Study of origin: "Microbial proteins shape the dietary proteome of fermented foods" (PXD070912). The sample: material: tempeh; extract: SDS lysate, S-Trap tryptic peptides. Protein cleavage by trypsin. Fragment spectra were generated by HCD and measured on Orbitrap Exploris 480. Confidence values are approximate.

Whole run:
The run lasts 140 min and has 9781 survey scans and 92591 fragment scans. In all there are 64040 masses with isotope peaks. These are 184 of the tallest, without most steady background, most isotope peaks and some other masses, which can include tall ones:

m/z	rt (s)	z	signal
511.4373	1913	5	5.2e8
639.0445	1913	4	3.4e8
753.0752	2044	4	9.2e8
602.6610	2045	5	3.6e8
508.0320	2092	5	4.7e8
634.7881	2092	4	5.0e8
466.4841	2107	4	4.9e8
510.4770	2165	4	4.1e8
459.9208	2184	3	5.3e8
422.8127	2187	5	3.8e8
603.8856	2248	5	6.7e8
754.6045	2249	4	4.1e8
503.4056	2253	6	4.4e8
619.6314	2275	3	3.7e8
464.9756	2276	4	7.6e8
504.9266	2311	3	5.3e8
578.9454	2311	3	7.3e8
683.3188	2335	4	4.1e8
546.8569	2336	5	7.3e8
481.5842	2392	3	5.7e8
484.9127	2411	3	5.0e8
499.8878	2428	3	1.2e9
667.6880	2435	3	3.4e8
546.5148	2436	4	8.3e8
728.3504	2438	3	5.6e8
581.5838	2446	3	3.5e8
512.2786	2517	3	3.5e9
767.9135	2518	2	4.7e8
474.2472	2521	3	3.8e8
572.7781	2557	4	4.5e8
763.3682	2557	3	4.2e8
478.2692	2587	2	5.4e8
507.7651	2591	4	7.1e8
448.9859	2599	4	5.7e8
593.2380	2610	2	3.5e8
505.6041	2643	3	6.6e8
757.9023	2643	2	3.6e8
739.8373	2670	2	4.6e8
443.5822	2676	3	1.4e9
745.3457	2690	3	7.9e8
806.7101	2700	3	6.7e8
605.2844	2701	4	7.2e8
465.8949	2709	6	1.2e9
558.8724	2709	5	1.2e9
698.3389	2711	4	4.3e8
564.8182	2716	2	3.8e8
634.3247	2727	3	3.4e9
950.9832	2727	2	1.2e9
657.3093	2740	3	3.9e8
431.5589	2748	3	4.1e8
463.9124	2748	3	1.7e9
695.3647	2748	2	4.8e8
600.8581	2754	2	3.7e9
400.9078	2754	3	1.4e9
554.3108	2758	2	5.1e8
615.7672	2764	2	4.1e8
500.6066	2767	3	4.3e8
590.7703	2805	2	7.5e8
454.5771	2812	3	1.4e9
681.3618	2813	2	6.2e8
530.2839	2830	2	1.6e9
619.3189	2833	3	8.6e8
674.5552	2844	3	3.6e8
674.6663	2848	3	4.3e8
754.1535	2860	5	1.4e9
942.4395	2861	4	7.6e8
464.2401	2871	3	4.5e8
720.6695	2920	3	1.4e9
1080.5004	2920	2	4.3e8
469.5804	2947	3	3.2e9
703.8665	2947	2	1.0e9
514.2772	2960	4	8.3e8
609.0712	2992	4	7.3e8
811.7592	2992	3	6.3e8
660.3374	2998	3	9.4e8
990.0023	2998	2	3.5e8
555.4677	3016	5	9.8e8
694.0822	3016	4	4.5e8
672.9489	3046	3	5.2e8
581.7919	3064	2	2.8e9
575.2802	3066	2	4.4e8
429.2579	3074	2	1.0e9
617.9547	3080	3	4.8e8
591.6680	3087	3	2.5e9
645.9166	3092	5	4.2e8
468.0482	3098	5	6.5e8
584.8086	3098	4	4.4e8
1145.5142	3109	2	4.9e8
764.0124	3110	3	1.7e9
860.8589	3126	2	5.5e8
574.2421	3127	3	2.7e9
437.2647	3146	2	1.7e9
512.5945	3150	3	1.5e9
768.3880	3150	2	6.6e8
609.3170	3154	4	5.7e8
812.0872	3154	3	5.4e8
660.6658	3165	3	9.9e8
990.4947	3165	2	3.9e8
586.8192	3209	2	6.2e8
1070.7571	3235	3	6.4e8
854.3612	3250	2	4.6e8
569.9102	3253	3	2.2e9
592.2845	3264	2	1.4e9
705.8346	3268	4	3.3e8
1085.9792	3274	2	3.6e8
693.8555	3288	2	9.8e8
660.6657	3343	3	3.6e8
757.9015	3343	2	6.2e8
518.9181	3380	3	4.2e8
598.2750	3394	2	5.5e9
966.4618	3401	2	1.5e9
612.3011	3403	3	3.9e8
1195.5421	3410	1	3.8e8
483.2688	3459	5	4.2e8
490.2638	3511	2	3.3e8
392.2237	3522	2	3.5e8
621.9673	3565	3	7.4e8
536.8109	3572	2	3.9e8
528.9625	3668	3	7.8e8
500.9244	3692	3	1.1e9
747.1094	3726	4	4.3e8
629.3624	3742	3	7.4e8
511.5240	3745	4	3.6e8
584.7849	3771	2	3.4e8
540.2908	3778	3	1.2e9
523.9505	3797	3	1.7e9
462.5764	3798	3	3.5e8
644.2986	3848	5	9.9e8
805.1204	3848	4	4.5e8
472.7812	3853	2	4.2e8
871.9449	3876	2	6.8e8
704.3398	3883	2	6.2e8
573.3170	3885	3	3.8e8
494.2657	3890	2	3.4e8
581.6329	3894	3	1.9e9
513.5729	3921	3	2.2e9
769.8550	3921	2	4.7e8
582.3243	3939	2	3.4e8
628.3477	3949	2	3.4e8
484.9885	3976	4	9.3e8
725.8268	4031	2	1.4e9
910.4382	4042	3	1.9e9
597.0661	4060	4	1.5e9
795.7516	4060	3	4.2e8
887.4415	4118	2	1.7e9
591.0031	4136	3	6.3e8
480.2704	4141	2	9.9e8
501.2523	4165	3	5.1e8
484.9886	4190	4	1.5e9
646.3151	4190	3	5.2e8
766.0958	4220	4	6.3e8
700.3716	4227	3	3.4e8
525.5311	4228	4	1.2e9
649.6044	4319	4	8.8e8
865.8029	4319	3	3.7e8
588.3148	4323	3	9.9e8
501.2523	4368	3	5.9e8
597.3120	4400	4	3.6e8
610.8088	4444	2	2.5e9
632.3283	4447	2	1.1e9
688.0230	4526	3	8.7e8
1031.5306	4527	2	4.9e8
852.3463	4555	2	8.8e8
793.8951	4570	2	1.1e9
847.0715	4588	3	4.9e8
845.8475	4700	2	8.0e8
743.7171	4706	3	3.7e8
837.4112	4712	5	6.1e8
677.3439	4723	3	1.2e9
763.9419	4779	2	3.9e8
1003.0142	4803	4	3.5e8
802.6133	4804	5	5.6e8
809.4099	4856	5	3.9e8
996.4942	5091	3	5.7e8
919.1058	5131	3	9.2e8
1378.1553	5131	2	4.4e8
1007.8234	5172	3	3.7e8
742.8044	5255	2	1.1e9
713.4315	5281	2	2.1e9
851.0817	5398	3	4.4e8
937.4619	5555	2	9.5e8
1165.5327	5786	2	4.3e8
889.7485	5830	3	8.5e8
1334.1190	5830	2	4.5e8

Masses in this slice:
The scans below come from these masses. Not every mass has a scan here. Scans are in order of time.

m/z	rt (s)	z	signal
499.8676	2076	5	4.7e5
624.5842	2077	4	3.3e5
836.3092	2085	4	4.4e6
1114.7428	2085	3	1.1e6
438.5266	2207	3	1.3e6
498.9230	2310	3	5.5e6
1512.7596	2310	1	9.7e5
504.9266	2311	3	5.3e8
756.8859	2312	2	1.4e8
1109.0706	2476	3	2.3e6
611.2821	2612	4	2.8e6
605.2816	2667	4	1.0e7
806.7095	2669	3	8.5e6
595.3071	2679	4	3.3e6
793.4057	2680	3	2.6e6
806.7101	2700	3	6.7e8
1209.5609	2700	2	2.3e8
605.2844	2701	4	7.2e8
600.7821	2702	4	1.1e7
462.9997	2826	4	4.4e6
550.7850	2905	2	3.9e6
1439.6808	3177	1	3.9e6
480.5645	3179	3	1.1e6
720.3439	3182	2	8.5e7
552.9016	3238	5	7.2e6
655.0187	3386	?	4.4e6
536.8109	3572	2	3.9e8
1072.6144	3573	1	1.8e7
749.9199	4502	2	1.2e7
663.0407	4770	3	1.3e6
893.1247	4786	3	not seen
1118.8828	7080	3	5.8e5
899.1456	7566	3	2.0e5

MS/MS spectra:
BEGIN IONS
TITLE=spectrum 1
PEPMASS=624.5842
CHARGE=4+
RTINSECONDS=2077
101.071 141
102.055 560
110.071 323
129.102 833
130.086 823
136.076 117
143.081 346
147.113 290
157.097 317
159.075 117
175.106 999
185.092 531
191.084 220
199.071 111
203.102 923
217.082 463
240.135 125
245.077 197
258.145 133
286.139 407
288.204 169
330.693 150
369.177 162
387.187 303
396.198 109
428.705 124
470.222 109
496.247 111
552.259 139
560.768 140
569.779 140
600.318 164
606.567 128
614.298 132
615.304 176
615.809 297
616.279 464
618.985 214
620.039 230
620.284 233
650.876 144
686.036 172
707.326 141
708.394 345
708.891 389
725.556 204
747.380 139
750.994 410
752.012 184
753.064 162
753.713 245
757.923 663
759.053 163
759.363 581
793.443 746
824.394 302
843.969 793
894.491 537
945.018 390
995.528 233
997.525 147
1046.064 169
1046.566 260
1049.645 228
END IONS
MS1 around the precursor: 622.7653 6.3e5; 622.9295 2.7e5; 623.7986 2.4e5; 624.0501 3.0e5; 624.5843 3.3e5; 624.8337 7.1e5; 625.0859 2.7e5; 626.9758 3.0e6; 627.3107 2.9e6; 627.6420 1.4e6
Marked peaks:
147.11	y1 +K
1049.65	y9
650.88	y11²⁺ +NH
708.39	y12²⁺ +D
757.92	y13²⁺ +V
793.44	y14²⁺ +A
843.97	y15²⁺ +T
894.49	y16²⁺ +T
945.02	y17²⁺ +T
1046.06	y19²⁺ +TT
203.10	b2 +TT
129.10	y1-H2O
130.09	y1-NH3
258.15	y2-H2O
185.09	b2-H2O
286.14	b3-H2O
387.19	b4-H2O
175.11	a2
102.06	E immonium
110.07	H immonium
708.89	y12²⁺ iso1
1046.57	y19²⁺ iso1
Possible peptides:
1) TTTTTTTTTAVDNHPHKKGIIEK 99%

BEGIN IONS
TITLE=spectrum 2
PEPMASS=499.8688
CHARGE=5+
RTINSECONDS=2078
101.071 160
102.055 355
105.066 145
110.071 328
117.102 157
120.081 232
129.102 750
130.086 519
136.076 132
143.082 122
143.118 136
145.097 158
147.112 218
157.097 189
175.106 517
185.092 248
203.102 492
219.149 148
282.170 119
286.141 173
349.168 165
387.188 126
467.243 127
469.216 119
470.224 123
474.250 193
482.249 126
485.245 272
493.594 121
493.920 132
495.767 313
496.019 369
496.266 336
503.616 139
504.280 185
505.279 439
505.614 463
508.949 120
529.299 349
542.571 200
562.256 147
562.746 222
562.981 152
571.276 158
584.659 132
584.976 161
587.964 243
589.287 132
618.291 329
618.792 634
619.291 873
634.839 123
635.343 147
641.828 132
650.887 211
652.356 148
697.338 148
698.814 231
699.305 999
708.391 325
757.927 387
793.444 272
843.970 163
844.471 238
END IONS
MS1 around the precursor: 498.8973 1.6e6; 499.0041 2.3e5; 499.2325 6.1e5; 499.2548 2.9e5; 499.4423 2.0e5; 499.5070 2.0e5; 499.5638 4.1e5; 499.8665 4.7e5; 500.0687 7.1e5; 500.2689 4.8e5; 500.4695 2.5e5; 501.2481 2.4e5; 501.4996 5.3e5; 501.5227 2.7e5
The same neutral mass as scan 1, in a different charge state and at about the same time. The peaks in common include scan 1's b2, y1, y12²⁺, y13²⁺, y14²⁺ and y15²⁺.
Marked peaks:
147.11	y1 +K
708.39	y12²⁺
757.93	y13²⁺ +V
505.61	y13³⁺
793.44	y14²⁺ +A
529.30	y14³⁺
843.97	y15²⁺ +T
562.98	y15³⁺
203.10	b2 +TT
129.10	y1-H2O
130.09	y1-NH3
185.09	b2-H2O
286.14	b3-H2O
387.19	b4-H2O
589.29	b6-H2O
175.11	a2
496.27	prec-H2O⁵⁺
102.06	E immonium
110.07	H immonium
844.47	y15²⁺ iso1
Possible peptides:
1) TTTTTTTTTAVDNHPHKKGIIEK 90%

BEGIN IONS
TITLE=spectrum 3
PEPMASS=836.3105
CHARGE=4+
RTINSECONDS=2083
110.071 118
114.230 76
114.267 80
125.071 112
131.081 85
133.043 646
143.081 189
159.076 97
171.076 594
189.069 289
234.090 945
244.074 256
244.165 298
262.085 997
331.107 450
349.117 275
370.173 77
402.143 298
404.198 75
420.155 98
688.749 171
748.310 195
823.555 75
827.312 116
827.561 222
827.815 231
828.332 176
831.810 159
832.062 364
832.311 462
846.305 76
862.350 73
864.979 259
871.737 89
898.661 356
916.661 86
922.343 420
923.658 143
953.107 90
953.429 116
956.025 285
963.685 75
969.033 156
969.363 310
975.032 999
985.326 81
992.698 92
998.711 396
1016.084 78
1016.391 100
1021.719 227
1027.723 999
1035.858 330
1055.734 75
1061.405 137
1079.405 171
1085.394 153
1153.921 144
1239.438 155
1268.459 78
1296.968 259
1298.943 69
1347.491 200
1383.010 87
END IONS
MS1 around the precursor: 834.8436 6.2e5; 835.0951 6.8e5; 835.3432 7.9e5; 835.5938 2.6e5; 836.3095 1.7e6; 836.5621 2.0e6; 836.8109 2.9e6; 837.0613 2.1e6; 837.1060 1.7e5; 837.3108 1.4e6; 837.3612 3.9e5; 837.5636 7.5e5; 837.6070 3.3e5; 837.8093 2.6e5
Marked peaks:
244.17	y2 +PK
404.20	y3 +C[Carbamidomethyl]
748.31	y6 +PC[Carbamidomethyl]S
862.35	y7 +N
1079.41	y9 +GC[Carbamidomethyl]
1239.44	y10 +C[Carbamidomethyl]
688.75	y11²⁺ +H
985.33	y16²⁺
1035.86	y17²⁺ +T
1085.39	y18²⁺ +V
1153.92	y19²⁺ +H
1268.46	y22²⁺ +GGD
1296.97	y23²⁺ +G
864.98	y23³⁺
1347.49	y24²⁺ +T
898.66	y24³⁺
1383.01	y25²⁺ +A
922.34	y25³⁺
956.03	y26³⁺ +T
975.03	y27³⁺ +G
998.71	y28³⁺ +A
1027.72	y29³⁺ +S
1061.41	y30³⁺ +T
262.09	b2 +C[Carbamidomethyl]T
349.12	b3 +S
420.16	b4 +A
244.07	b2-H2O
331.11	b3-H2O
402.14	b4-H2O
133.04	a1
234.09	a2
831.81	prec-H2O⁴⁺
832.06	prec-NH3⁴⁺
131.08	SA-CO internal
159.08	SA internal
110.07	H immonium
832.31	prec-NH3⁴⁺ iso1
Possible peptides:
1) C[Carbamidomethyl]TSAGTATGGGDHVTC[Carbamidomethyl]SC[Carbamidomethyl]GEHC[Carbamidomethyl]GC[Carbamidomethyl]NPC[Carbamidomethyl]SC[Carbamidomethyl]PK 99%

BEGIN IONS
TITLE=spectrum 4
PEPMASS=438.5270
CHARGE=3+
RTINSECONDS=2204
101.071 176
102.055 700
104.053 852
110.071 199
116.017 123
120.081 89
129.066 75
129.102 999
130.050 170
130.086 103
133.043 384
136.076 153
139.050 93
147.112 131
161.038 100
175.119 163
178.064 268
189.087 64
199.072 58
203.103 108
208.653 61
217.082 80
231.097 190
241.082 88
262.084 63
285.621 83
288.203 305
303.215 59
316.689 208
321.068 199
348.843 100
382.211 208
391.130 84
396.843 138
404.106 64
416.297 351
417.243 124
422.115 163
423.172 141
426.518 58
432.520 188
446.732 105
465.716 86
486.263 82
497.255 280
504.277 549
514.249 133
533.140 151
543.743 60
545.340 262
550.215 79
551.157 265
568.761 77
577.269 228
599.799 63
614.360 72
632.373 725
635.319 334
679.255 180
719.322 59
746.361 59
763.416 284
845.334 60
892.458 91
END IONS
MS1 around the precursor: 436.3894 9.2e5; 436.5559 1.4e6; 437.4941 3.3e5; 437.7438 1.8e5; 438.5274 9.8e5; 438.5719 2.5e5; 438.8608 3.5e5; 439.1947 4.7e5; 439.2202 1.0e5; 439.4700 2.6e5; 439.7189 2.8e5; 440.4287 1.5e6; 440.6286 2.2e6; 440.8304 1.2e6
Marked peaks: none
Possible peptides: no peptide assigned

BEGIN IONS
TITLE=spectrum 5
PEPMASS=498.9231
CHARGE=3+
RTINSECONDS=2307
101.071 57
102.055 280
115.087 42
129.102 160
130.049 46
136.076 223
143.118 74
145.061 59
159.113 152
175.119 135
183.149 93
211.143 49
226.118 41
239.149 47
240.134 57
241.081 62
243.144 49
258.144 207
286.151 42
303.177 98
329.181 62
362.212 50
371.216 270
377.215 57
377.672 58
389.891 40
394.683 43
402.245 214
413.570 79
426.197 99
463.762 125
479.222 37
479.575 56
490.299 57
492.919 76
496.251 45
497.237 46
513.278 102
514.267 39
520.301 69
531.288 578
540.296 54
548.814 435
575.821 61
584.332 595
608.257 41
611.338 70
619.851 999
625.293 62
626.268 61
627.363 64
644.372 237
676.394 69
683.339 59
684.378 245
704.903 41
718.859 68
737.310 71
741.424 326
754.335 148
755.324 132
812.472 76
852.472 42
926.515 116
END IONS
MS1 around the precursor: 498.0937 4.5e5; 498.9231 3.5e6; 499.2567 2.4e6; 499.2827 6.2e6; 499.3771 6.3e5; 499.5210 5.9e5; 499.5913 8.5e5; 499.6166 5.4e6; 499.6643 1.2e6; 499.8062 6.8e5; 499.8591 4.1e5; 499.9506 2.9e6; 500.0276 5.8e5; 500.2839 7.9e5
Marked peaks: none
Possible peptides: not identified

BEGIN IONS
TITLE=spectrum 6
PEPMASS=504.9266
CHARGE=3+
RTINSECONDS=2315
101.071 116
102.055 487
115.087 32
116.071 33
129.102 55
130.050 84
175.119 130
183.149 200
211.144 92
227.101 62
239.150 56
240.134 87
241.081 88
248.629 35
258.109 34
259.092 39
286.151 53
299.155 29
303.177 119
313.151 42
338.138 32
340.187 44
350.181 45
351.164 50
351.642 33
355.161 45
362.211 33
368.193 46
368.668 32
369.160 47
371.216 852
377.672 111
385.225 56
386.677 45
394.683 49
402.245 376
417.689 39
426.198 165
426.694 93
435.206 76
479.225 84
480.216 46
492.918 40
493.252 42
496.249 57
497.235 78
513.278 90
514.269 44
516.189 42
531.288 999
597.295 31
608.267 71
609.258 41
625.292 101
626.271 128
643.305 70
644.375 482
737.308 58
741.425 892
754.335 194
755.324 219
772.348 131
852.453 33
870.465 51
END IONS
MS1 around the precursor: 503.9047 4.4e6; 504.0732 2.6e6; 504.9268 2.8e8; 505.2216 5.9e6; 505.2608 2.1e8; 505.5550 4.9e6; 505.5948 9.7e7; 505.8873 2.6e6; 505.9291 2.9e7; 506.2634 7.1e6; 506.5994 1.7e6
Marked peaks:
175.12	y1 +R
303.18	y2 +Q
402.25	y3 +V
531.29	y4 +E
644.38	y5 +L
741.43	y6 +P
371.22	y6²⁺
870.47	y7 +E
643.31	b5
772.35	b6 +E
386.68	b6²⁺
435.21	b7²⁺ +P
286.15	y2-NH3
513.28	y4-H2O
362.21	y6-H2O²⁺
852.45	y7-H2O
239.15	b2-H2O
240.13	b2-NH3
368.19	b3-NH3
496.25	b4-H2O
497.24	b4-NH3
248.63	b4-H2O²⁺
625.29	b5-H2O
626.27	b5-NH3
313.15	b5-H2O²⁺
754.34	b6-H2O
755.32	b6-NH3
377.67	b6-H2O²⁺
426.20	b7-H2O²⁺
426.69	b7-NH3²⁺
101.07	a1
183.15	PL-CO internal
211.14	PL internal
227.10	EP internal
241.08	EE-H2O internal
258.11	QE internal
259.09	EE internal
340.19	EPL internal
102.06	E immonium
Possible peptides:
1) QKQEEEPLEVQR 99%

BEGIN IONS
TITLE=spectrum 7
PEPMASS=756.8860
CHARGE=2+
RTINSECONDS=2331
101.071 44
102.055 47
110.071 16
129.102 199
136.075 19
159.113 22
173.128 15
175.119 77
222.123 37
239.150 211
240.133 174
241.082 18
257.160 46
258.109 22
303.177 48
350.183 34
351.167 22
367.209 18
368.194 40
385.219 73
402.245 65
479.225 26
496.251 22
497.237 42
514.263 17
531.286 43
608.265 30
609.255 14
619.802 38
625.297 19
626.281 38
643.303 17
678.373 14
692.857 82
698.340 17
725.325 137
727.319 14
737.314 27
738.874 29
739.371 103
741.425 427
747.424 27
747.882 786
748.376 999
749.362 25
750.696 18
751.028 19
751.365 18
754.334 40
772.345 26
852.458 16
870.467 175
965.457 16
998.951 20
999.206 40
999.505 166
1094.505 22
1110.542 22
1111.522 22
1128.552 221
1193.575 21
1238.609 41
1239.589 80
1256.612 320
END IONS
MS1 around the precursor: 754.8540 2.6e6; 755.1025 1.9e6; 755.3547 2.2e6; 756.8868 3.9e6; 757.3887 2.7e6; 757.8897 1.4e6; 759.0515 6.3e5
Same neutral mass as scan 6, at another charge and at about the same time. The peaks in common include scan 6's b5, b6, y1, y2, y3, y4, y6 and y7.
Marked peaks:
175.12	y1 +R
303.18	y2 +Q
402.25	y3 +V
531.29	y4 +E
741.43	y6 +PL
870.47	y7 +E
999.51	y8 +E
1128.55	y9 +E
1256.61	y10 +Q
692.86	y11²⁺ +K
257.16	b2 +QK
385.22	b3 +Q
514.26	b4 +E
643.30	b5 +E
772.35	b6 +E
1111.52	b9 +PLE
852.46	y7-H2O
1110.54	y9-H2O
1238.61	y10-H2O
1239.59	y10-NH3
619.80	y10-H2O²⁺
239.15	b2-H2O
240.13	b2-NH3
367.21	b3-H2O
368.19	b3-NH3
496.25	b4-H2O
497.24	b4-NH3
625.30	b5-H2O
626.28	b5-NH3
754.33	b6-H2O
965.46	b8-NH3
1094.51	b9-NH3
1193.58	b10-NH3
101.07	a1
747.88	prec-H2O²⁺
748.38	prec-NH3²⁺
258.11	QE internal
102.06	E immonium
Possible peptides:
1) QKQEEEPLEVQR 99%

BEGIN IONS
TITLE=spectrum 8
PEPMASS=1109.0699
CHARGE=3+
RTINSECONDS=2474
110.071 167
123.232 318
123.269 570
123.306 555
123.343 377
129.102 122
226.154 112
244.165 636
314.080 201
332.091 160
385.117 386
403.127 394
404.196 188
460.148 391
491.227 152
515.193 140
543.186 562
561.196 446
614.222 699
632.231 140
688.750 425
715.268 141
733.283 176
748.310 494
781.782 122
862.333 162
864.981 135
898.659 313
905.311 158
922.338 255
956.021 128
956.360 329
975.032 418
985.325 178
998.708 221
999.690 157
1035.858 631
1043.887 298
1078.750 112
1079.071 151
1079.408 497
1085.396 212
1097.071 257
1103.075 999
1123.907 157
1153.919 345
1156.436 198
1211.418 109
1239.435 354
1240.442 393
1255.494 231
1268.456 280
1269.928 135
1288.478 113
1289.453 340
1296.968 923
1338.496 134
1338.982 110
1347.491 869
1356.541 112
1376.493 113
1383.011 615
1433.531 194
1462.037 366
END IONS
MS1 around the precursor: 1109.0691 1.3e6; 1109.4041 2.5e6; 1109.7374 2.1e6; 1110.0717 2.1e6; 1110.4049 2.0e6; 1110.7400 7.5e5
Compared with scan 3, this peptide measures about 17.03 Da lighter. Recurring here: scan 3's y17²⁺, y18²⁺, y19²⁺, y22²⁺, y23²⁺, y24²⁺, y25²⁺ and y28³⁺. Moved by the same mass: scan 3's b3 to 332.09, b4 to 403.13.
Marked peaks:
244.17	y2 +PK
404.20	y3 +C[Carbamidomethyl]
491.23	y4 +S
748.31	y6 +PC[Carbamidomethyl]
1079.41	y9 +GC[Carbamidomethyl]N
1239.44	y10 +C[Carbamidomethyl]
1376.49	y11 +H
688.75	y11²⁺
781.78	y13²⁺ +GE
905.31	y15²⁺ +SC[Carbamidomethyl]
985.33	y16²⁺ +C[Carbamidomethyl]
1035.86	y17²⁺ +T
1085.40	y18²⁺ +V
1153.92	y19²⁺ +H
1211.42	y20²⁺ +D
1268.46	y22²⁺ +GG
1296.97	y23²⁺ +G
1347.49	y24²⁺ +T
1383.01	y25²⁺ +A
1433.53	y26²⁺ +T
1462.04	y27²⁺ +G
998.71	y28³⁺ +A
332.09	b3 +C[Pyro-carbamidomethyl]TS
403.13	b4 +A
460.15	b5 +G
561.20	b6 +T
632.23	b7 +A
733.28	b8 +T
1156.44	b13
1255.49	b14 +V
1356.54	b15 +T
1043.89	b21²⁺
1123.91	b22²⁺ +C[Carbamidomethyl]
1289.45	b25²⁺ +GC[Carbamidomethyl]N
129.10	y1-H2O
226.15	y2-H2O
1338.50	y24-H2O²⁺
1338.98	y24-NH3²⁺
314.08	b3-H2O
385.12	b4-H2O
543.19	b6-H2O
614.22	b7-H2O
715.27	b8-H2O
1103.08	prec-H2O³⁺
110.07	H immonium
1240.44	y10 iso1
Possible peptides:
1) C[Pyro-carbamidomethyl]TSAGTATGGGDHVTC[Carbamidomethyl]SC[Carbamidomethyl]GEHC[Carbamidomethyl]GC[Carbamidomethyl]NPC[Carbamidomethyl]SC[Carbamidomethyl]PK 70%

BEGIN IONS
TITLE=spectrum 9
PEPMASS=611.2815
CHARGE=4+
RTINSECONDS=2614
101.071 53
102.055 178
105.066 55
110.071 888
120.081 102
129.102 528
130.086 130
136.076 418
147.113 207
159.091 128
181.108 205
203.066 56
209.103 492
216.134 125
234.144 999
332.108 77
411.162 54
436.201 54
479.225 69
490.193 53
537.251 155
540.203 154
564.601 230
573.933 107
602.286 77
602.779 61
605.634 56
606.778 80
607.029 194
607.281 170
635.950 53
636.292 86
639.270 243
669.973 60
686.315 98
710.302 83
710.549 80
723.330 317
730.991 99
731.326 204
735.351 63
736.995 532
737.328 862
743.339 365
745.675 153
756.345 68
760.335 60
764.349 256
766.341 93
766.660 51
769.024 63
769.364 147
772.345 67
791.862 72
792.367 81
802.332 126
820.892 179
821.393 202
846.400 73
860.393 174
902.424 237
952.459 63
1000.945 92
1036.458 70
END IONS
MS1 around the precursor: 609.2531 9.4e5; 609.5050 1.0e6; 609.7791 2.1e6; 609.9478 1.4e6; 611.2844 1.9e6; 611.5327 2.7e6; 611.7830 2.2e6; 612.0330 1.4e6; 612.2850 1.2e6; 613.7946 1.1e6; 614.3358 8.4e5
Marked peaks:
147.11	y1 +K
234.14	y2 +S
436.20	y4 +SD
537.25	y5 +T
723.33	y6 +W
860.39	y7 +H
479.23	y8²⁺ +P
764.35	y13²⁺
820.89	y14²⁺ +L
902.42	y15²⁺ +Y
769.02	y20³⁺
209.10	b2 +HA
411.16	b4 +SD
540.20	b5 +E
639.27	b6 +V
802.33	b7 +Y
686.32	b12²⁺
743.34	b13²⁺ +N
791.86	b14²⁺ +P
573.93	b15³⁺ +H
737.00	b19³⁺
129.10	y1-H2O
130.09	y1-NH3
216.13	y2-H2O
181.11	a2
606.78	prec-H2O⁴⁺
607.03	prec-NH3⁴⁺
203.07	SD internal
332.11	SDE internal
490.19	WTSD internal
101.07	Q immonium
102.06	E immonium
110.07	H immonium
136.08	Y immonium
159.09	W immonium
607.28	prec-NH3⁴⁺ iso1
737.33	b19³⁺ iso1
769.36	y20³⁺ iso1
792.37	b14²⁺ iso1
821.39	y14²⁺ iso1
Possible peptides:
1) HASDEVYLGQRDNPHWTSDSK 99%

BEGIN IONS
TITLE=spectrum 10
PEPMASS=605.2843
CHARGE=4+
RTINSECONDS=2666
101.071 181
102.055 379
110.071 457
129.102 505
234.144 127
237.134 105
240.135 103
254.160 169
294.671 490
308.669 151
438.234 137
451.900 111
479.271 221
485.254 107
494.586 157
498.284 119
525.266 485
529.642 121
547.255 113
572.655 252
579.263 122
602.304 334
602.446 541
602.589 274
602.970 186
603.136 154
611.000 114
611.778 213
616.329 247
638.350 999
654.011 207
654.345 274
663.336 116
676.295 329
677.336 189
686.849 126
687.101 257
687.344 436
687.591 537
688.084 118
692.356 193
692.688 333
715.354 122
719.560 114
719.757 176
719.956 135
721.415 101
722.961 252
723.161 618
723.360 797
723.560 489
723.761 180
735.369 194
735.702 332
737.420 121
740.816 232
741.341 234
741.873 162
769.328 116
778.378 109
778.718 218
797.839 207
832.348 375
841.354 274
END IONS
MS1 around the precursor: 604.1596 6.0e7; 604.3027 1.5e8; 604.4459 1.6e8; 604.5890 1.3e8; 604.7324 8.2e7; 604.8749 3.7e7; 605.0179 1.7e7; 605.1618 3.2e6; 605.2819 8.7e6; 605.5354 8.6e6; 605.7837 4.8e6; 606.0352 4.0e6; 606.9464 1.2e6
Marked peaks:
234.14	y2 +SK
438.23	y4 +GF
525.27	y5 +S
638.35	y6 +L
737.42	y7 +V
547.26	b9²⁺
611.78	b10²⁺ +E
676.30	b11²⁺ +E
740.82	b12²⁺ +E
769.33	b13²⁺ +G
797.84	b14²⁺ +G
841.35	b15²⁺ +S
129.10	y1-H2O
240.14	b2-NH3
832.35	b15-H2O²⁺
101.07	Q immonium
102.06	E immonium
110.07	H immonium
Possible peptides:
1) KQGQHQQEEEEEGGSVLSGFSK 99%

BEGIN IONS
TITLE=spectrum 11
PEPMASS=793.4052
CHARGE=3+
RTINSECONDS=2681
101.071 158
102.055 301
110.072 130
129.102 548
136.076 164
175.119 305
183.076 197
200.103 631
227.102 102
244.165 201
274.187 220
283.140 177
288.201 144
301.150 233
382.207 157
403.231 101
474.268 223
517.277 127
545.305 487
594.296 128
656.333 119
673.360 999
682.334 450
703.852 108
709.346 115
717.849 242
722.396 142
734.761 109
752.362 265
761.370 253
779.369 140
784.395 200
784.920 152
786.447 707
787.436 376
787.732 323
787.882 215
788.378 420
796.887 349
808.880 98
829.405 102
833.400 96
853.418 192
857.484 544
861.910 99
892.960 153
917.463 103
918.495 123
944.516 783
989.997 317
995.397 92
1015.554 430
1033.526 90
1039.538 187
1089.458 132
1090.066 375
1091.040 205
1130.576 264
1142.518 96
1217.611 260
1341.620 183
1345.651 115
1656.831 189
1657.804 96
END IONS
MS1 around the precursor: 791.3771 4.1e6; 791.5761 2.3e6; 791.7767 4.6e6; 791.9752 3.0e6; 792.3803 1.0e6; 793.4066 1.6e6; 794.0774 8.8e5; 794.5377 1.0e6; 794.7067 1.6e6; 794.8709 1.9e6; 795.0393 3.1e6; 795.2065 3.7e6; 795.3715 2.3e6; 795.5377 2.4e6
Marked peaks:
175.12	y1 +R
274.19	y2 +V
403.23	y3 +E
474.27	y4 +A
545.31	y5 +A
673.36	y6 +Q
786.45	y7 +I
857.48	y8 +A
944.52	y9 +S
1015.55	y10 +A
1130.58	y11 +D
1217.61	y12 +S
1656.83	y16
892.96	y17²⁺ +K
990.00	y19²⁺ +GH
1039.54	y20²⁺ +V
1090.07	y21²⁺ +T
200.10	b2 +AQ
301.15	b3 +T
594.30	b6 +VGH
722.40	b7 +K
517.28	b10²⁺ +PVD
682.33	b13²⁺ +QSD
717.85	b14²⁺ +A
761.37	b15²⁺ +S
796.89	b16²⁺ +A
853.42	b17²⁺ +I
917.46	b18²⁺ +Q
656.33	y6-NH3
183.08	b2-NH3
283.14	b3-H2O
382.21	b4-H2O
709.35	b14-NH3²⁺
752.36	b15-H2O²⁺
787.88	b16-H2O²⁺
788.38	b16-NH3²⁺
787.73	prec-NH3³⁺
101.07	Q immonium
102.06	E immonium
110.07	H immonium
Possible peptides:
1) AQTVGHKPVDQSDASAIQAAEVR 99%

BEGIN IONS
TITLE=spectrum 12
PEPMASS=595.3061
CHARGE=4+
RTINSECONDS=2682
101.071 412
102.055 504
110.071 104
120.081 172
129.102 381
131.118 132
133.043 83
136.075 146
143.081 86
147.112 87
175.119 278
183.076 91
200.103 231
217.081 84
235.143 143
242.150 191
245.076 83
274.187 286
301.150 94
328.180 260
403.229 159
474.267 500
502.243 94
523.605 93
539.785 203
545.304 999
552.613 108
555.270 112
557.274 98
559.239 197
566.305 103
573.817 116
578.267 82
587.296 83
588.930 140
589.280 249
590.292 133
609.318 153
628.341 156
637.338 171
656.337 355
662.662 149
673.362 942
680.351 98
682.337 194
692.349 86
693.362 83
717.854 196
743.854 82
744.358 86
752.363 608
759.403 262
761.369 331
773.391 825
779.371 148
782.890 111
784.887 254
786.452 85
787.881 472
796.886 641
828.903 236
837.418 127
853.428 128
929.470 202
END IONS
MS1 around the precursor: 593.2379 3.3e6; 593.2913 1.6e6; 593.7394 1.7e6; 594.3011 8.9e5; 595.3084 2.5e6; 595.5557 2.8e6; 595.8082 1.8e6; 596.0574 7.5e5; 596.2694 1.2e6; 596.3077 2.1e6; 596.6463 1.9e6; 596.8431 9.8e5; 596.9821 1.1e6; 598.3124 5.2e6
The same neutral mass as scan 11, at another charge and at about the same time. Recurring here: scan 11's b17²⁺, y1, y2, y3, y4, y5, y6 and y7.
Marked peaks:
175.12	y1 +R
274.19	y2 +V
403.23	y3 +E
474.27	y4 +A
545.30	y5 +A
673.36	y6 +Q
786.45	y7 +I
693.36	y20³⁺
200.10	b2 +AQ
301.15	b3 +T
682.34	b13²⁺
717.85	b14²⁺ +A
761.37	b15²⁺ +S
796.89	b16²⁺ +A
853.43	b17²⁺ +I
656.34	y6-NH3
328.18	y6-H2O²⁺
183.08	b2-NH3
752.36	b15-H2O²⁺
787.88	b16-H2O²⁺
143.08	AA internal
242.15	IQ internal
101.07	Q immonium
102.06	E immonium
110.07	H immonium
Possible peptides:
1) AQTVGHKPVDQSDASAIQAAEVR 99%

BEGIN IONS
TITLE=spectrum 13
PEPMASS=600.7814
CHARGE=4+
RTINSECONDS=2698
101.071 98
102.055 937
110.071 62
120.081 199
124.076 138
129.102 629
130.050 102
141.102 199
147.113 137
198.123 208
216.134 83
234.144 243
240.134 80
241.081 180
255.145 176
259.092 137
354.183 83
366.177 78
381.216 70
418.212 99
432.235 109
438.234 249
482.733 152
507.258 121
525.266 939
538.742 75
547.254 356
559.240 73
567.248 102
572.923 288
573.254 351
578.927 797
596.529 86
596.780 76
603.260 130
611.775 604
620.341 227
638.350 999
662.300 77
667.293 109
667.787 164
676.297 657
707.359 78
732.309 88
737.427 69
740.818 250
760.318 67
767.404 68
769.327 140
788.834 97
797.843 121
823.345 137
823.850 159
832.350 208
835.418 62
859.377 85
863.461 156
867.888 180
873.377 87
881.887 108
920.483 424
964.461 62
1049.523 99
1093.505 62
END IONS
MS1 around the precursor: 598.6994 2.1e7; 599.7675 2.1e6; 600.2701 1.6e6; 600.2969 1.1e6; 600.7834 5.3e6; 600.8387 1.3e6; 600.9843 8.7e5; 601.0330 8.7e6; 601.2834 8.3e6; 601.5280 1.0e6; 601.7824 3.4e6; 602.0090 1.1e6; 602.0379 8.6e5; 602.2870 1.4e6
Compared with scan 10, this peptide measures about 18.01 Da lighter. The peaks in common include that scan's b11²⁺, b12²⁺, b13²⁺, b14²⁺, y2, y4, y5 and y6. Moved by the same mass, divided by the ion's charge: that scan's b15²⁺ to 832.35.
Marked peaks:
147.11	y1 +K
234.14	y2 +S
381.22	y3 +F
438.23	y4 +G
525.27	y5 +S
638.35	y6 +L
863.46	y9 +GS[Dehydrated]V
432.24	y9²⁺
920.48	y10 +G
1049.52	y11 +E
707.36	b6
354.18	b6²⁺
835.42	b7 +Q
418.21	b7²⁺
964.46	b8 +E
482.73	b8²⁺
1093.51	b9 +E
547.25	b9²⁺
611.78	b10²⁺ +E
676.30	b11²⁺ +E
740.82	b12²⁺ +E
769.33	b13²⁺ +G
797.84	b14²⁺ +G
832.35	b15²⁺ +S[Dehydrated]
881.89	b16²⁺ +V
129.10	y1-H2O
216.13	y2-H2O
507.26	y5-H2O
620.34	y6-H2O
240.13	b2-NH3
120.08	b2-H2O²⁺
538.74	b9-NH3²⁺
603.26	b10-NH3²⁺
667.29	b11-H2O²⁺
667.79	b11-NH3²⁺
732.31	b12-NH3²⁺
760.32	b13-H2O²⁺
788.83	b14-H2O²⁺
823.35	b15-H2O²⁺
873.38	b16-NH3²⁺
596.53	prec-NH3⁴⁺
241.08	EE-H2O internal
259.09	EE internal
101.07	Q immonium
102.06	E immonium
110.07	H immonium
596.78	prec-NH3⁴⁺ iso1
823.85	b15-H2O²⁺ iso1
Possible peptides:
1) KQGQHQQEEEEEGGS[Dehydrated]VLSGFSK 90%

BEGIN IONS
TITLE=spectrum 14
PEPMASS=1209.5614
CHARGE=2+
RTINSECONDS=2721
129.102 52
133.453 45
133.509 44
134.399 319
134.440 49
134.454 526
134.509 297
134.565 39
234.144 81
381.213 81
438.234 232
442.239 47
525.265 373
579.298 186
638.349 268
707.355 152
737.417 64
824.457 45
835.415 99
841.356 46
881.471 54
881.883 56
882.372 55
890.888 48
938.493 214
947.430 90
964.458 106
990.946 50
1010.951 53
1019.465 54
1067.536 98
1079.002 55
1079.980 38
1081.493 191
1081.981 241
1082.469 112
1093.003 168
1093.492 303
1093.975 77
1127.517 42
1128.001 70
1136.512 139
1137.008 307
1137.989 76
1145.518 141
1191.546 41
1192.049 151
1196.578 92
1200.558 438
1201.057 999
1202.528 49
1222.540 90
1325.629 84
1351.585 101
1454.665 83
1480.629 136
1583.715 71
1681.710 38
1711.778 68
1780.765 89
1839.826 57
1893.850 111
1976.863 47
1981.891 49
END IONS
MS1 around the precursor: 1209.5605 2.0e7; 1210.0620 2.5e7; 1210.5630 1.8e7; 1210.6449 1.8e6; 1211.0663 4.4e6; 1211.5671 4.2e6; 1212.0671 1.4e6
The same neutral mass as scan 10, at another charge. The peaks in common include scan 10's b15²⁺, y2, y4, y5, y6 and y7.
Marked peaks:
234.14	y2 +SK
381.21	y3 +F
438.23	y4 +G
525.27	y5 +S
638.35	y6 +L
737.42	y7 +V
824.46	y8 +S
881.47	y9 +G
938.49	y10 +G
1067.54	y11 +E
1196.58	y12 +E
1325.63	y13 +E
1454.67	y14 +E
1583.72	y15 +E
1711.78	y16 +Q
1839.83	y17 +Q
1976.86	y18 +H
1081.49	y20²⁺ +GQ
1145.52	y21²⁺ +Q
442.24	b4
579.30	b5 +H
707.36	b6 +Q
835.42	b7 +Q
964.46	b8 +E
1093.49	b9 +E
1222.54	b10 +E
1351.59	b11 +E
1480.63	b12 +E
1681.71	b15 +GGS
841.36	b15²⁺
1780.77	b16 +V
890.89	b16²⁺
1893.85	b17 +L
947.43	b17²⁺
990.95	b18²⁺ +S
1019.47	b19²⁺ +G
1093.00	b20²⁺ +F
1136.51	b21²⁺ +S
129.10	y1-H2O
1137.01	y21-NH3²⁺
881.88	b16-H2O²⁺
882.37	b16-NH3²⁺
1010.95	b19-NH3²⁺
1128.00	b21-NH3²⁺
1200.56	prec-H2O²⁺
1201.06	prec-NH3²⁺
Possible peptides:
1) KQGQHQQEEEEEGGSVLSGFSK 99%

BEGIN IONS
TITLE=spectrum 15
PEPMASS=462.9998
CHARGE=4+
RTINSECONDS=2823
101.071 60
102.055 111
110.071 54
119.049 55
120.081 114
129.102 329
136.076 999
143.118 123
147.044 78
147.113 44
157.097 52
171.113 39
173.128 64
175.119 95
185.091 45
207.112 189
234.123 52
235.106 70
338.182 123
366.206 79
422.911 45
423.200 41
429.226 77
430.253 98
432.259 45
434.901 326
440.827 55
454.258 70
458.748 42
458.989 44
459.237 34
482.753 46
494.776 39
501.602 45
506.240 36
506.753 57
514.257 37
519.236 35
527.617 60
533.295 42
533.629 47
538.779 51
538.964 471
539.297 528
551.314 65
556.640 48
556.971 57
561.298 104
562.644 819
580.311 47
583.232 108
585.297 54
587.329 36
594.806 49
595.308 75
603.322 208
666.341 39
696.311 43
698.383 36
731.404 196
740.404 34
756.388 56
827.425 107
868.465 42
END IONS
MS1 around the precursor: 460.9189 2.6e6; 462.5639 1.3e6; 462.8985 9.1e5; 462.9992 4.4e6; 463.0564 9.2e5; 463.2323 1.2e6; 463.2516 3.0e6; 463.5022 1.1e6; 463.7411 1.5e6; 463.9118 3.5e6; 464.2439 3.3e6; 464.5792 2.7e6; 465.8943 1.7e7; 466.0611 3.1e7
Marked peaks:
175.12	y1 +R
432.26	y3 +KE
561.30	y4 +E
731.40	y6 +GI
366.21	y6²⁺
430.25	y7²⁺ +K
494.78	y8²⁺ +E
551.31	y9²⁺ +I
538.96	y13³⁺
562.64	y14³⁺ +A
235.11	b2 +YA
207.11	a2
458.75	prec-NH3⁴⁺
143.12	GI-CO internal
171.11	GI internal
514.26	IRED internal
102.06	E immonium
136.08	Y immonium
539.30	y13³⁺ iso1
Possible peptides:
1) YAIREDIEKGIEKER 99%

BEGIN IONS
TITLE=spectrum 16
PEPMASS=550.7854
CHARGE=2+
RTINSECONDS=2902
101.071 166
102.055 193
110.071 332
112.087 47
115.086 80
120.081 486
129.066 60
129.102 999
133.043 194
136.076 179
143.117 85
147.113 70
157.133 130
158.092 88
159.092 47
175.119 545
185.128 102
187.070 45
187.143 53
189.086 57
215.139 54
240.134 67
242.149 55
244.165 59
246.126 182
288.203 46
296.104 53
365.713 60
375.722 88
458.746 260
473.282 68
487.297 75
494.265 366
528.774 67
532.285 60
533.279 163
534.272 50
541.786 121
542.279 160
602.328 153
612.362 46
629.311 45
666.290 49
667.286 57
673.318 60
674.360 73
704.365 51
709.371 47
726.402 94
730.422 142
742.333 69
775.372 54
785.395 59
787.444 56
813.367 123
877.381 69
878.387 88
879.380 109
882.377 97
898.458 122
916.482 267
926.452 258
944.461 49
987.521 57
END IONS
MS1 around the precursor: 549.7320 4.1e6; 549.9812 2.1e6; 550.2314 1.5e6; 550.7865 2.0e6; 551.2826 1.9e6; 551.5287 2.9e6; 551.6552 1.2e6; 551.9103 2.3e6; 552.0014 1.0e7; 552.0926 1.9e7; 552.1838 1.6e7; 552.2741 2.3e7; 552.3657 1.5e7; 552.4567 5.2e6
Marked peaks:
175.12	y1 +R
288.20	y2 +L
473.28	y4 +NA
742.33	b6
813.37	b7 +A
926.45	b8 +L
158.09	y1-NH3
612.36	y5-NH3
726.40	y6-NH3
898.46	a8
541.79	prec-H2O²⁺
112.09	R-NH3 immonium
Possible peptides:
1) C[Pyro-carbamidomethyl]TLNRNALR 60%

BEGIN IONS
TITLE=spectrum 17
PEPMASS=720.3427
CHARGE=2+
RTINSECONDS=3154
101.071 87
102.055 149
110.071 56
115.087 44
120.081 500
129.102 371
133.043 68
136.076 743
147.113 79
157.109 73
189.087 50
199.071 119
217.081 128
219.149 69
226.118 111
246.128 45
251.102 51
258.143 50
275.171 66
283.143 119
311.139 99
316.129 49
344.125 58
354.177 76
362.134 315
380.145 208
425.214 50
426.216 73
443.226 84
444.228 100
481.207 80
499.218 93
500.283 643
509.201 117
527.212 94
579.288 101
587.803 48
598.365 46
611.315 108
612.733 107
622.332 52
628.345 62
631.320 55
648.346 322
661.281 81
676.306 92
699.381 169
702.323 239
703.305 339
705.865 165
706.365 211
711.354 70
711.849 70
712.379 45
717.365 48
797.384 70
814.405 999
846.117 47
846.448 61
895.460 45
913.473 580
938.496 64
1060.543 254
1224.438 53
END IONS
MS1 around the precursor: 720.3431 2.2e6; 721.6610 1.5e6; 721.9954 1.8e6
Marked peaks:
147.11	y1 +K
275.17	y2 +Q
500.28	y4 +PQ
628.35	y5 +Q
699.38	y6 +A
814.41	y7 +D
913.47	y8 +V
1060.54	y9 +F
217.08	b2 +ES
380.15	b3 +Y
527.21	b4 +F
129.10	y1-H2O
258.14	y2-NH3
611.32	y5-NH3
797.38	y7-NH3
895.46	y8-H2O
199.07	b2-H2O
362.13	b3-H2O
509.20	b4-H2O
102.06	a1
189.09	a2
499.22	a4
226.12	QP internal
251.10	SY internal
283.14	YF-CO internal
311.14	YF internal
354.18	QPQ internal
425.21	AQPQ internal
101.07	Q immonium
120.08	F immonium
136.08	Y immonium
Possible peptides:
1) ESYFVDAQPQQK 99%

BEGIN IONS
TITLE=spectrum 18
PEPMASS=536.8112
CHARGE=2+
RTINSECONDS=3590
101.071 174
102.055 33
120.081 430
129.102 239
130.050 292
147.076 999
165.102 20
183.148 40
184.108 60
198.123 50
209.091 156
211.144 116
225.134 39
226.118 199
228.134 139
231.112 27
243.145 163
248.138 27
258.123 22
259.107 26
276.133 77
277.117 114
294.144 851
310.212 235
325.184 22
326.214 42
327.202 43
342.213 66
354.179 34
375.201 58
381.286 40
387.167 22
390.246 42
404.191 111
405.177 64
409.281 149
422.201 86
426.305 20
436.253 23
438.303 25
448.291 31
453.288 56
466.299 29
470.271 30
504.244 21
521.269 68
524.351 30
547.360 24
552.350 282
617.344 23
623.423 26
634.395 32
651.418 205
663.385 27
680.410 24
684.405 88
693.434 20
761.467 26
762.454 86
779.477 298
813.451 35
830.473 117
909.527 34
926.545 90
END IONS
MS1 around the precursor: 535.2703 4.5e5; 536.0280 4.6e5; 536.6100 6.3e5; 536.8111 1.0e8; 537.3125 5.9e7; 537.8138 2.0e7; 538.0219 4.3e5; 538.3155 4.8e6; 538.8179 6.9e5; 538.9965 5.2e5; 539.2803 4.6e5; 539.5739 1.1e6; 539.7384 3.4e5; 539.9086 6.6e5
Marked peaks:
147.08	y1 +Q
294.14	y2 +F
422.20	y3 +Q
521.27	y4 +V
830.47	y7 +PLV
243.15	b2 +NK
552.35	b5 +PLV
651.42	b6 +V
326.21	b6²⁺
779.48	b7 +Q
390.25	b7²⁺
926.55	b8 +F
130.05	y1-NH3
276.13	y2-H2O
277.12	y2-NH3
404.19	y3-H2O
405.18	y3-NH3
504.24	y4-NH3
813.45	y7-NH3
225.13	b2-H2O
226.12	b2-NH3
436.25	b4-NH3
634.40	b6-NH3
761.47	b7-H2O
762.45	b7-NH3
524.35	a5
623.42	a6
183.15	PL-CO internal
211.14	PL internal
228.13	VQ internal
310.21	PLV internal
327.20	VVQ internal
375.20	VQF internal
409.28	PLVV internal
684.41	PLVVQF internal
101.07	Q immonium
120.08	F immonium
Possible peptides:
1) NKPLVVQFQ 99%

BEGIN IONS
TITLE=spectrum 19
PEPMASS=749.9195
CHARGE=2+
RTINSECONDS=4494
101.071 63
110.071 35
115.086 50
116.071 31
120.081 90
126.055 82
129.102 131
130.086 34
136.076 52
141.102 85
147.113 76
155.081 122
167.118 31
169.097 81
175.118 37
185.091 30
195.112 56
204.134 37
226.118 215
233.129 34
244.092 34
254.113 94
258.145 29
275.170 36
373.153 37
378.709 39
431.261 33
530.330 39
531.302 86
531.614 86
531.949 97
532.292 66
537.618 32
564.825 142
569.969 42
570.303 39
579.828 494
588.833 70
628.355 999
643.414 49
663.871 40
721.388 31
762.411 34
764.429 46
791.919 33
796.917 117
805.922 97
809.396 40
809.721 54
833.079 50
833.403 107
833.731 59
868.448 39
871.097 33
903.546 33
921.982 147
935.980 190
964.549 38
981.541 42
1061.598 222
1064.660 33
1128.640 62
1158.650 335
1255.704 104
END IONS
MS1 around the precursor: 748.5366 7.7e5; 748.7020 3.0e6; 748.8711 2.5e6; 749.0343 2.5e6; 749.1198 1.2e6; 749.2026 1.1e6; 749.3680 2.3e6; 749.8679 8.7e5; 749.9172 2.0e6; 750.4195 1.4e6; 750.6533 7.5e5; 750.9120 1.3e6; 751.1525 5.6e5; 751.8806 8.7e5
Marked peaks:
147.11	y1 +K
275.17	y2 +Q
764.43	y7
964.55	y9 +SL
1061.60	y10 +P
531.30	y10²⁺
1158.65	y11 +P
579.83	y11²⁺
1255.70	y12 +P
628.36	y12²⁺
663.87	y13²⁺ +A
129.10	y1-H2O
130.09	y1-NH3
258.15	y2-NH3
155.08	b2-H2O
226.12	b3-H2O
141.10	AP-CO internal
167.12	PP-CO internal
169.10	AP internal
185.09	PS internal
195.11	PP internal
101.07	Q immonium
120.08	F immonium
Possible peptides:
1) ATAPPPSLSAAFLQK 99%

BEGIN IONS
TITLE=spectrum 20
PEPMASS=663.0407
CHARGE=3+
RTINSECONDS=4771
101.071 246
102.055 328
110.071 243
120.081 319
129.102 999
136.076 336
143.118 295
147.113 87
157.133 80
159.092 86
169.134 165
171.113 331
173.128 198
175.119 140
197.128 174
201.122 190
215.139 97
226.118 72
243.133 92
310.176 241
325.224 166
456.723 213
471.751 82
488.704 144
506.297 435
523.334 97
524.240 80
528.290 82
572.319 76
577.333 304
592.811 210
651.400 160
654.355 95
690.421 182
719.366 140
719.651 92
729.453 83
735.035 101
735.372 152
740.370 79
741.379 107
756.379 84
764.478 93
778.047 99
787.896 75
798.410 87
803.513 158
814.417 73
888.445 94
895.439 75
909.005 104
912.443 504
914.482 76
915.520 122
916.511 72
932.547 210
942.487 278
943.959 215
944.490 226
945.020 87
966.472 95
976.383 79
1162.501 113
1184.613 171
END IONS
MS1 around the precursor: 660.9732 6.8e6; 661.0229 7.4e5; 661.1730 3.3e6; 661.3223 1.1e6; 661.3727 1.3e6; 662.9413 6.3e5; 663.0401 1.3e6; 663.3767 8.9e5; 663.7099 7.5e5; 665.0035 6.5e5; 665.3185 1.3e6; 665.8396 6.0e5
Marked peaks:
310.18	y2 +KY
506.30	y4 +PV
577.33	y5 +A
690.42	y6 +L
932.55	y8 +EI
909.01	y16²⁺
171.11	b2 +VA
942.49	b9
471.75	b9²⁺
528.29	b10²⁺ +I
1184.61	b11 +E
592.81	b11²⁺
915.52	y8-NH3
143.12	a2
325.22	PVK internal
101.07	Q immonium
102.06	E immonium
136.08	Y immonium
Possible peptides:
1) VAEEKLGSQIEILAPVKY 99%

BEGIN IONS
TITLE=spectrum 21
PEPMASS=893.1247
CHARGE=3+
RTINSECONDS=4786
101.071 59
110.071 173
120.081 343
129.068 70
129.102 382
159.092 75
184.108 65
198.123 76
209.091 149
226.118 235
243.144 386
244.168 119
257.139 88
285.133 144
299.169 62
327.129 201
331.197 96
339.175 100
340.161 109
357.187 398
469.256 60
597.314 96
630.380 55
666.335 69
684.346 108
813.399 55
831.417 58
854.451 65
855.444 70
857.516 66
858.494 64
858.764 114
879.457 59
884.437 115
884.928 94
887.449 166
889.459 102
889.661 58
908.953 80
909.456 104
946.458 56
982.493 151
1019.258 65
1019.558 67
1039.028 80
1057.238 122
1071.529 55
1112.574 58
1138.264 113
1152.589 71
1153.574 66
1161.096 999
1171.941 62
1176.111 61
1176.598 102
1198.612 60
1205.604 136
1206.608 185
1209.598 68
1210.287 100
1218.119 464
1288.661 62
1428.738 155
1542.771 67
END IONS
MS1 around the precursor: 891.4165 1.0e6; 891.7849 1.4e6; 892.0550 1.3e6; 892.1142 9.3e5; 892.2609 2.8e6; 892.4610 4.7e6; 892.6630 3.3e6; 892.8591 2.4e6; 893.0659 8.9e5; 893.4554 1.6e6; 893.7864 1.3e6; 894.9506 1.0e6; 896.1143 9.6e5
Marked peaks:
908.95	y15²⁺
982.49	y16²⁺ +F
1039.03	y17²⁺ +L
1112.57	y18²⁺ +F
1161.10	y19²⁺ +P
1218.12	y20²⁺ +N
243.14	b2 +NK
357.19	b3 +N
1152.59	y19-NH3²⁺
1209.60	y20-NH3²⁺
226.12	b2-NH3
339.18	b3-H2O
340.16	b3-NH3
887.45	prec-NH3³⁺
101.07	Q immonium
120.08	F immonium
909.46	y15²⁺ iso1
Possible peptides:
1) NKNPFLFGSNRFETLFKNQYGR 90%

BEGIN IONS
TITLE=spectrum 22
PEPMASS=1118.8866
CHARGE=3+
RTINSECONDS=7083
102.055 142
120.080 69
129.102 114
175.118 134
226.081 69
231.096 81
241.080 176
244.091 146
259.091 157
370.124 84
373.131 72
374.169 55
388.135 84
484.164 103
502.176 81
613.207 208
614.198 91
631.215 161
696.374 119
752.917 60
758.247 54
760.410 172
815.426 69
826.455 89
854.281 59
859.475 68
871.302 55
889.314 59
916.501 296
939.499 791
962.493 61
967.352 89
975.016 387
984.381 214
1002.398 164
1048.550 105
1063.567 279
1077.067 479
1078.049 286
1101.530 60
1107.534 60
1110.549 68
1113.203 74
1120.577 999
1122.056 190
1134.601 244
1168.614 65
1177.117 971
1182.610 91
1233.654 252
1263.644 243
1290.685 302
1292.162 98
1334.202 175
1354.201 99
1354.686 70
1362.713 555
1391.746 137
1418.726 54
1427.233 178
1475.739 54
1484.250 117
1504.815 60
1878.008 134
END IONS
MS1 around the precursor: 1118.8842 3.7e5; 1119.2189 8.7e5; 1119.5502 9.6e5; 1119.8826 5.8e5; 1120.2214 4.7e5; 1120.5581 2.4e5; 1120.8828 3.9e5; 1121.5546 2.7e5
Marked peaks:
175.12	y1 +R
760.41	y6
859.48	y7 +V
916.50	y8 +G
1063.57	y9 +F
1134.60	y10 +A
1263.64	y11 +E
1391.75	y12 +K
696.37	y12²⁺
1504.82	y13 +L
752.92	y13²⁺
826.46	y14²⁺ +F
1878.01	y16 +PE
939.50	y16²⁺
975.02	y17²⁺ +A
1048.55	y18²⁺ +F
1077.07	y19²⁺ +G
1120.58	y20²⁺ +S
1177.12	y21²⁺ +L
1233.65	y22²⁺ +I
1290.69	y23²⁺ +N
1334.20	y24²⁺ +S
1362.71	y25²⁺ +G
1427.23	y26²⁺ +E
1484.25	y27²⁺ +N
259.09	b2 +EE
388.14	b3 +E
502.18	b4 +N
631.22	b5 +E
889.31	b8 +GSN
1002.40	b9 +I
1168.61	y21-NH3²⁺
1354.20	y25-NH3²⁺
1418.73	y26-NH3²⁺
1475.74	y27-NH3²⁺
241.08	b2-H2O
370.12	b3-H2O
484.16	b4-H2O
613.21	b5-H2O
614.20	b5-NH3
758.25	b7-NH3
871.30	b8-H2O
984.38	b9-H2O
102.06	a1
231.10	a2
1113.20	prec-NH3³⁺
226.08	EN-H2O internal
244.09	EN internal
373.13	EEN internal
374.17	PEF internal
120.08	F immonium
Possible peptides:
1) EEENEGSNILSGFAPEFLKEAFGVNMQIVR 99%

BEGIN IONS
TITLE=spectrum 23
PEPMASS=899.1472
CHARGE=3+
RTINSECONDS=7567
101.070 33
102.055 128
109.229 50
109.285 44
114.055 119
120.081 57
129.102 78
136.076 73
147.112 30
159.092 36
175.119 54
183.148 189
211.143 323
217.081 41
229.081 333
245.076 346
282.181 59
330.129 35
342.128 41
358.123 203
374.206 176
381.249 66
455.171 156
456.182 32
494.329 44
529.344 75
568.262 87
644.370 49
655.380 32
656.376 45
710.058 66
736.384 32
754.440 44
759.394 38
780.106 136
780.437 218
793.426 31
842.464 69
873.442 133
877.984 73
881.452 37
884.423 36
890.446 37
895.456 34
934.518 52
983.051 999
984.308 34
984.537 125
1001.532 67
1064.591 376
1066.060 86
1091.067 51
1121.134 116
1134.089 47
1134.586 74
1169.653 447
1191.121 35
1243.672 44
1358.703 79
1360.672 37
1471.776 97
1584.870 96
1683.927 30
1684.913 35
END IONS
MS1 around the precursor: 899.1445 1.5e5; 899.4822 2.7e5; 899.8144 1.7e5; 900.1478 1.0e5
Marked peaks:
175.12	y1 +R
529.34	y4 +IQL
644.37	y5 +D
759.39	y6 +D
873.44	y7 +N
1001.53	y8 +K
1243.67	y10 +EL
1358.70	y11 +D
1471.78	y12 +I
736.38	y12²⁺
1584.87	y13 +L
1683.93	y14 +V
842.46	y14²⁺
877.98	y15²⁺ +A
934.52	y16²⁺ +I
983.05	y17²⁺ +P
1064.59	y18²⁺ +Y
1121.13	y19²⁺ +L
1169.65	y20²⁺ +P
780.11	y20³⁺
114.06	b1 +[Acetyl]-A
229.08	b2 +D
358.12	b3 +E
455.17	b4 +P
568.26	b5 +L
330.13	a3
183.15	PL-CO internal
211.14	PL internal
217.08	DE-CO internal
245.08	DE internal
282.18	PIA internal
342.13	DEP internal
374.21	PLY internal
381.25	PIAV internal
494.33	PIAVL internal
655.38	PLYPIA internal
101.07	Q immonium
102.06	E immonium
136.08	Y immonium
780.44	y20³⁺ iso1
Possible peptides:
1) [Acetyl]-ADEPLYPIAVLIDELKNDDIQLR 99%

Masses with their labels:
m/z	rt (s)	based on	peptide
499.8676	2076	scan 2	TTTTTTTTTAVDNHPHKKGIIEK
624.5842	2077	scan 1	TTTTTTTTTAVDNHPHKKGIIEK
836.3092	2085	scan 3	C[Carbamidomethyl]TSAGTATGGGDHVTC[Carbamidomethyl]SC[Carbamidomethyl]GEHC[Carbamidomethyl]GC[Carbamidomethyl]NPC[Carbamidomethyl]SC[Carbamidomethyl]PK
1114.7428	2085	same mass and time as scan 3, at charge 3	C[Carbamidomethyl]TSAGTATGGGDHVTC[Carbamidomethyl]SC[Carbamidomethyl]GEHC[Carbamidomethyl]GC[Carbamidomethyl]NPC[Carbamidomethyl]SC[Carbamidomethyl]PK
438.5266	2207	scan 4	unknown
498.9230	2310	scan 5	unknown
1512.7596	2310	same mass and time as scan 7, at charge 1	QKQEEEPLEVQR
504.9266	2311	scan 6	QKQEEEPLEVQR
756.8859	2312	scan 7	QKQEEEPLEVQR
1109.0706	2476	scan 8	C[Pyro-carbamidomethyl]TSAGTATGGGDHVTC[Carbamidomethyl]SC[Carbamidomethyl]GEHC[Carbamidomethyl]GC[Carbamidomethyl]NPC[Carbamidomethyl]SC[Carbamidomethyl]PK (uncertain)
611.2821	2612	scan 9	HASDEVYLGQRDNPHWTSDSK
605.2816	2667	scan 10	KQGQHQQEEEEEGGSVLSGFSK
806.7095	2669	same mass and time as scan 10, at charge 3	KQGQHQQEEEEEGGSVLSGFSK
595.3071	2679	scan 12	AQTVGHKPVDQSDASAIQAAEVR
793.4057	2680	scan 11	AQTVGHKPVDQSDASAIQAAEVR
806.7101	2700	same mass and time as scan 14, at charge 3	KQGQHQQEEEEEGGSVLSGFSK
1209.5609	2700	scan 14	KQGQHQQEEEEEGGSVLSGFSK
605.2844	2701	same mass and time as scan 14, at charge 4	KQGQHQQEEEEEGGSVLSGFSK
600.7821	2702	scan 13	KQGQHQQEEEEEGGS[Dehydrated]VLSGFSK
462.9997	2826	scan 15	YAIREDIEKGIEKER
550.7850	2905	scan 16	C[Pyro-carbamidomethyl]TLNRNALR (uncertain)
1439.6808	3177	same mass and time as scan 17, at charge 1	ESYFVDAQPQQK
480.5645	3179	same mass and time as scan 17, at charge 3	ESYFVDAQPQQK
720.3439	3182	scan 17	ESYFVDAQPQQK
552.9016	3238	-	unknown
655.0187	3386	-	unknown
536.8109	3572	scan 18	NKPLVVQFQ
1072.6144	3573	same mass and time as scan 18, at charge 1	NKPLVVQFQ
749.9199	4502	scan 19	ATAPPPSLSAAFLQK
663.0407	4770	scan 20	VAEEKLGSQIEILAPVKY
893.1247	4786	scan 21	NKNPFLFGSNRFETLFKNQYGR
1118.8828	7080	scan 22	EEENEGSNILSGFAPEFLKEAFGVNMQIVR
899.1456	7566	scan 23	[Acetyl]-ADEPLYPIAVLIDELKNDDIQLR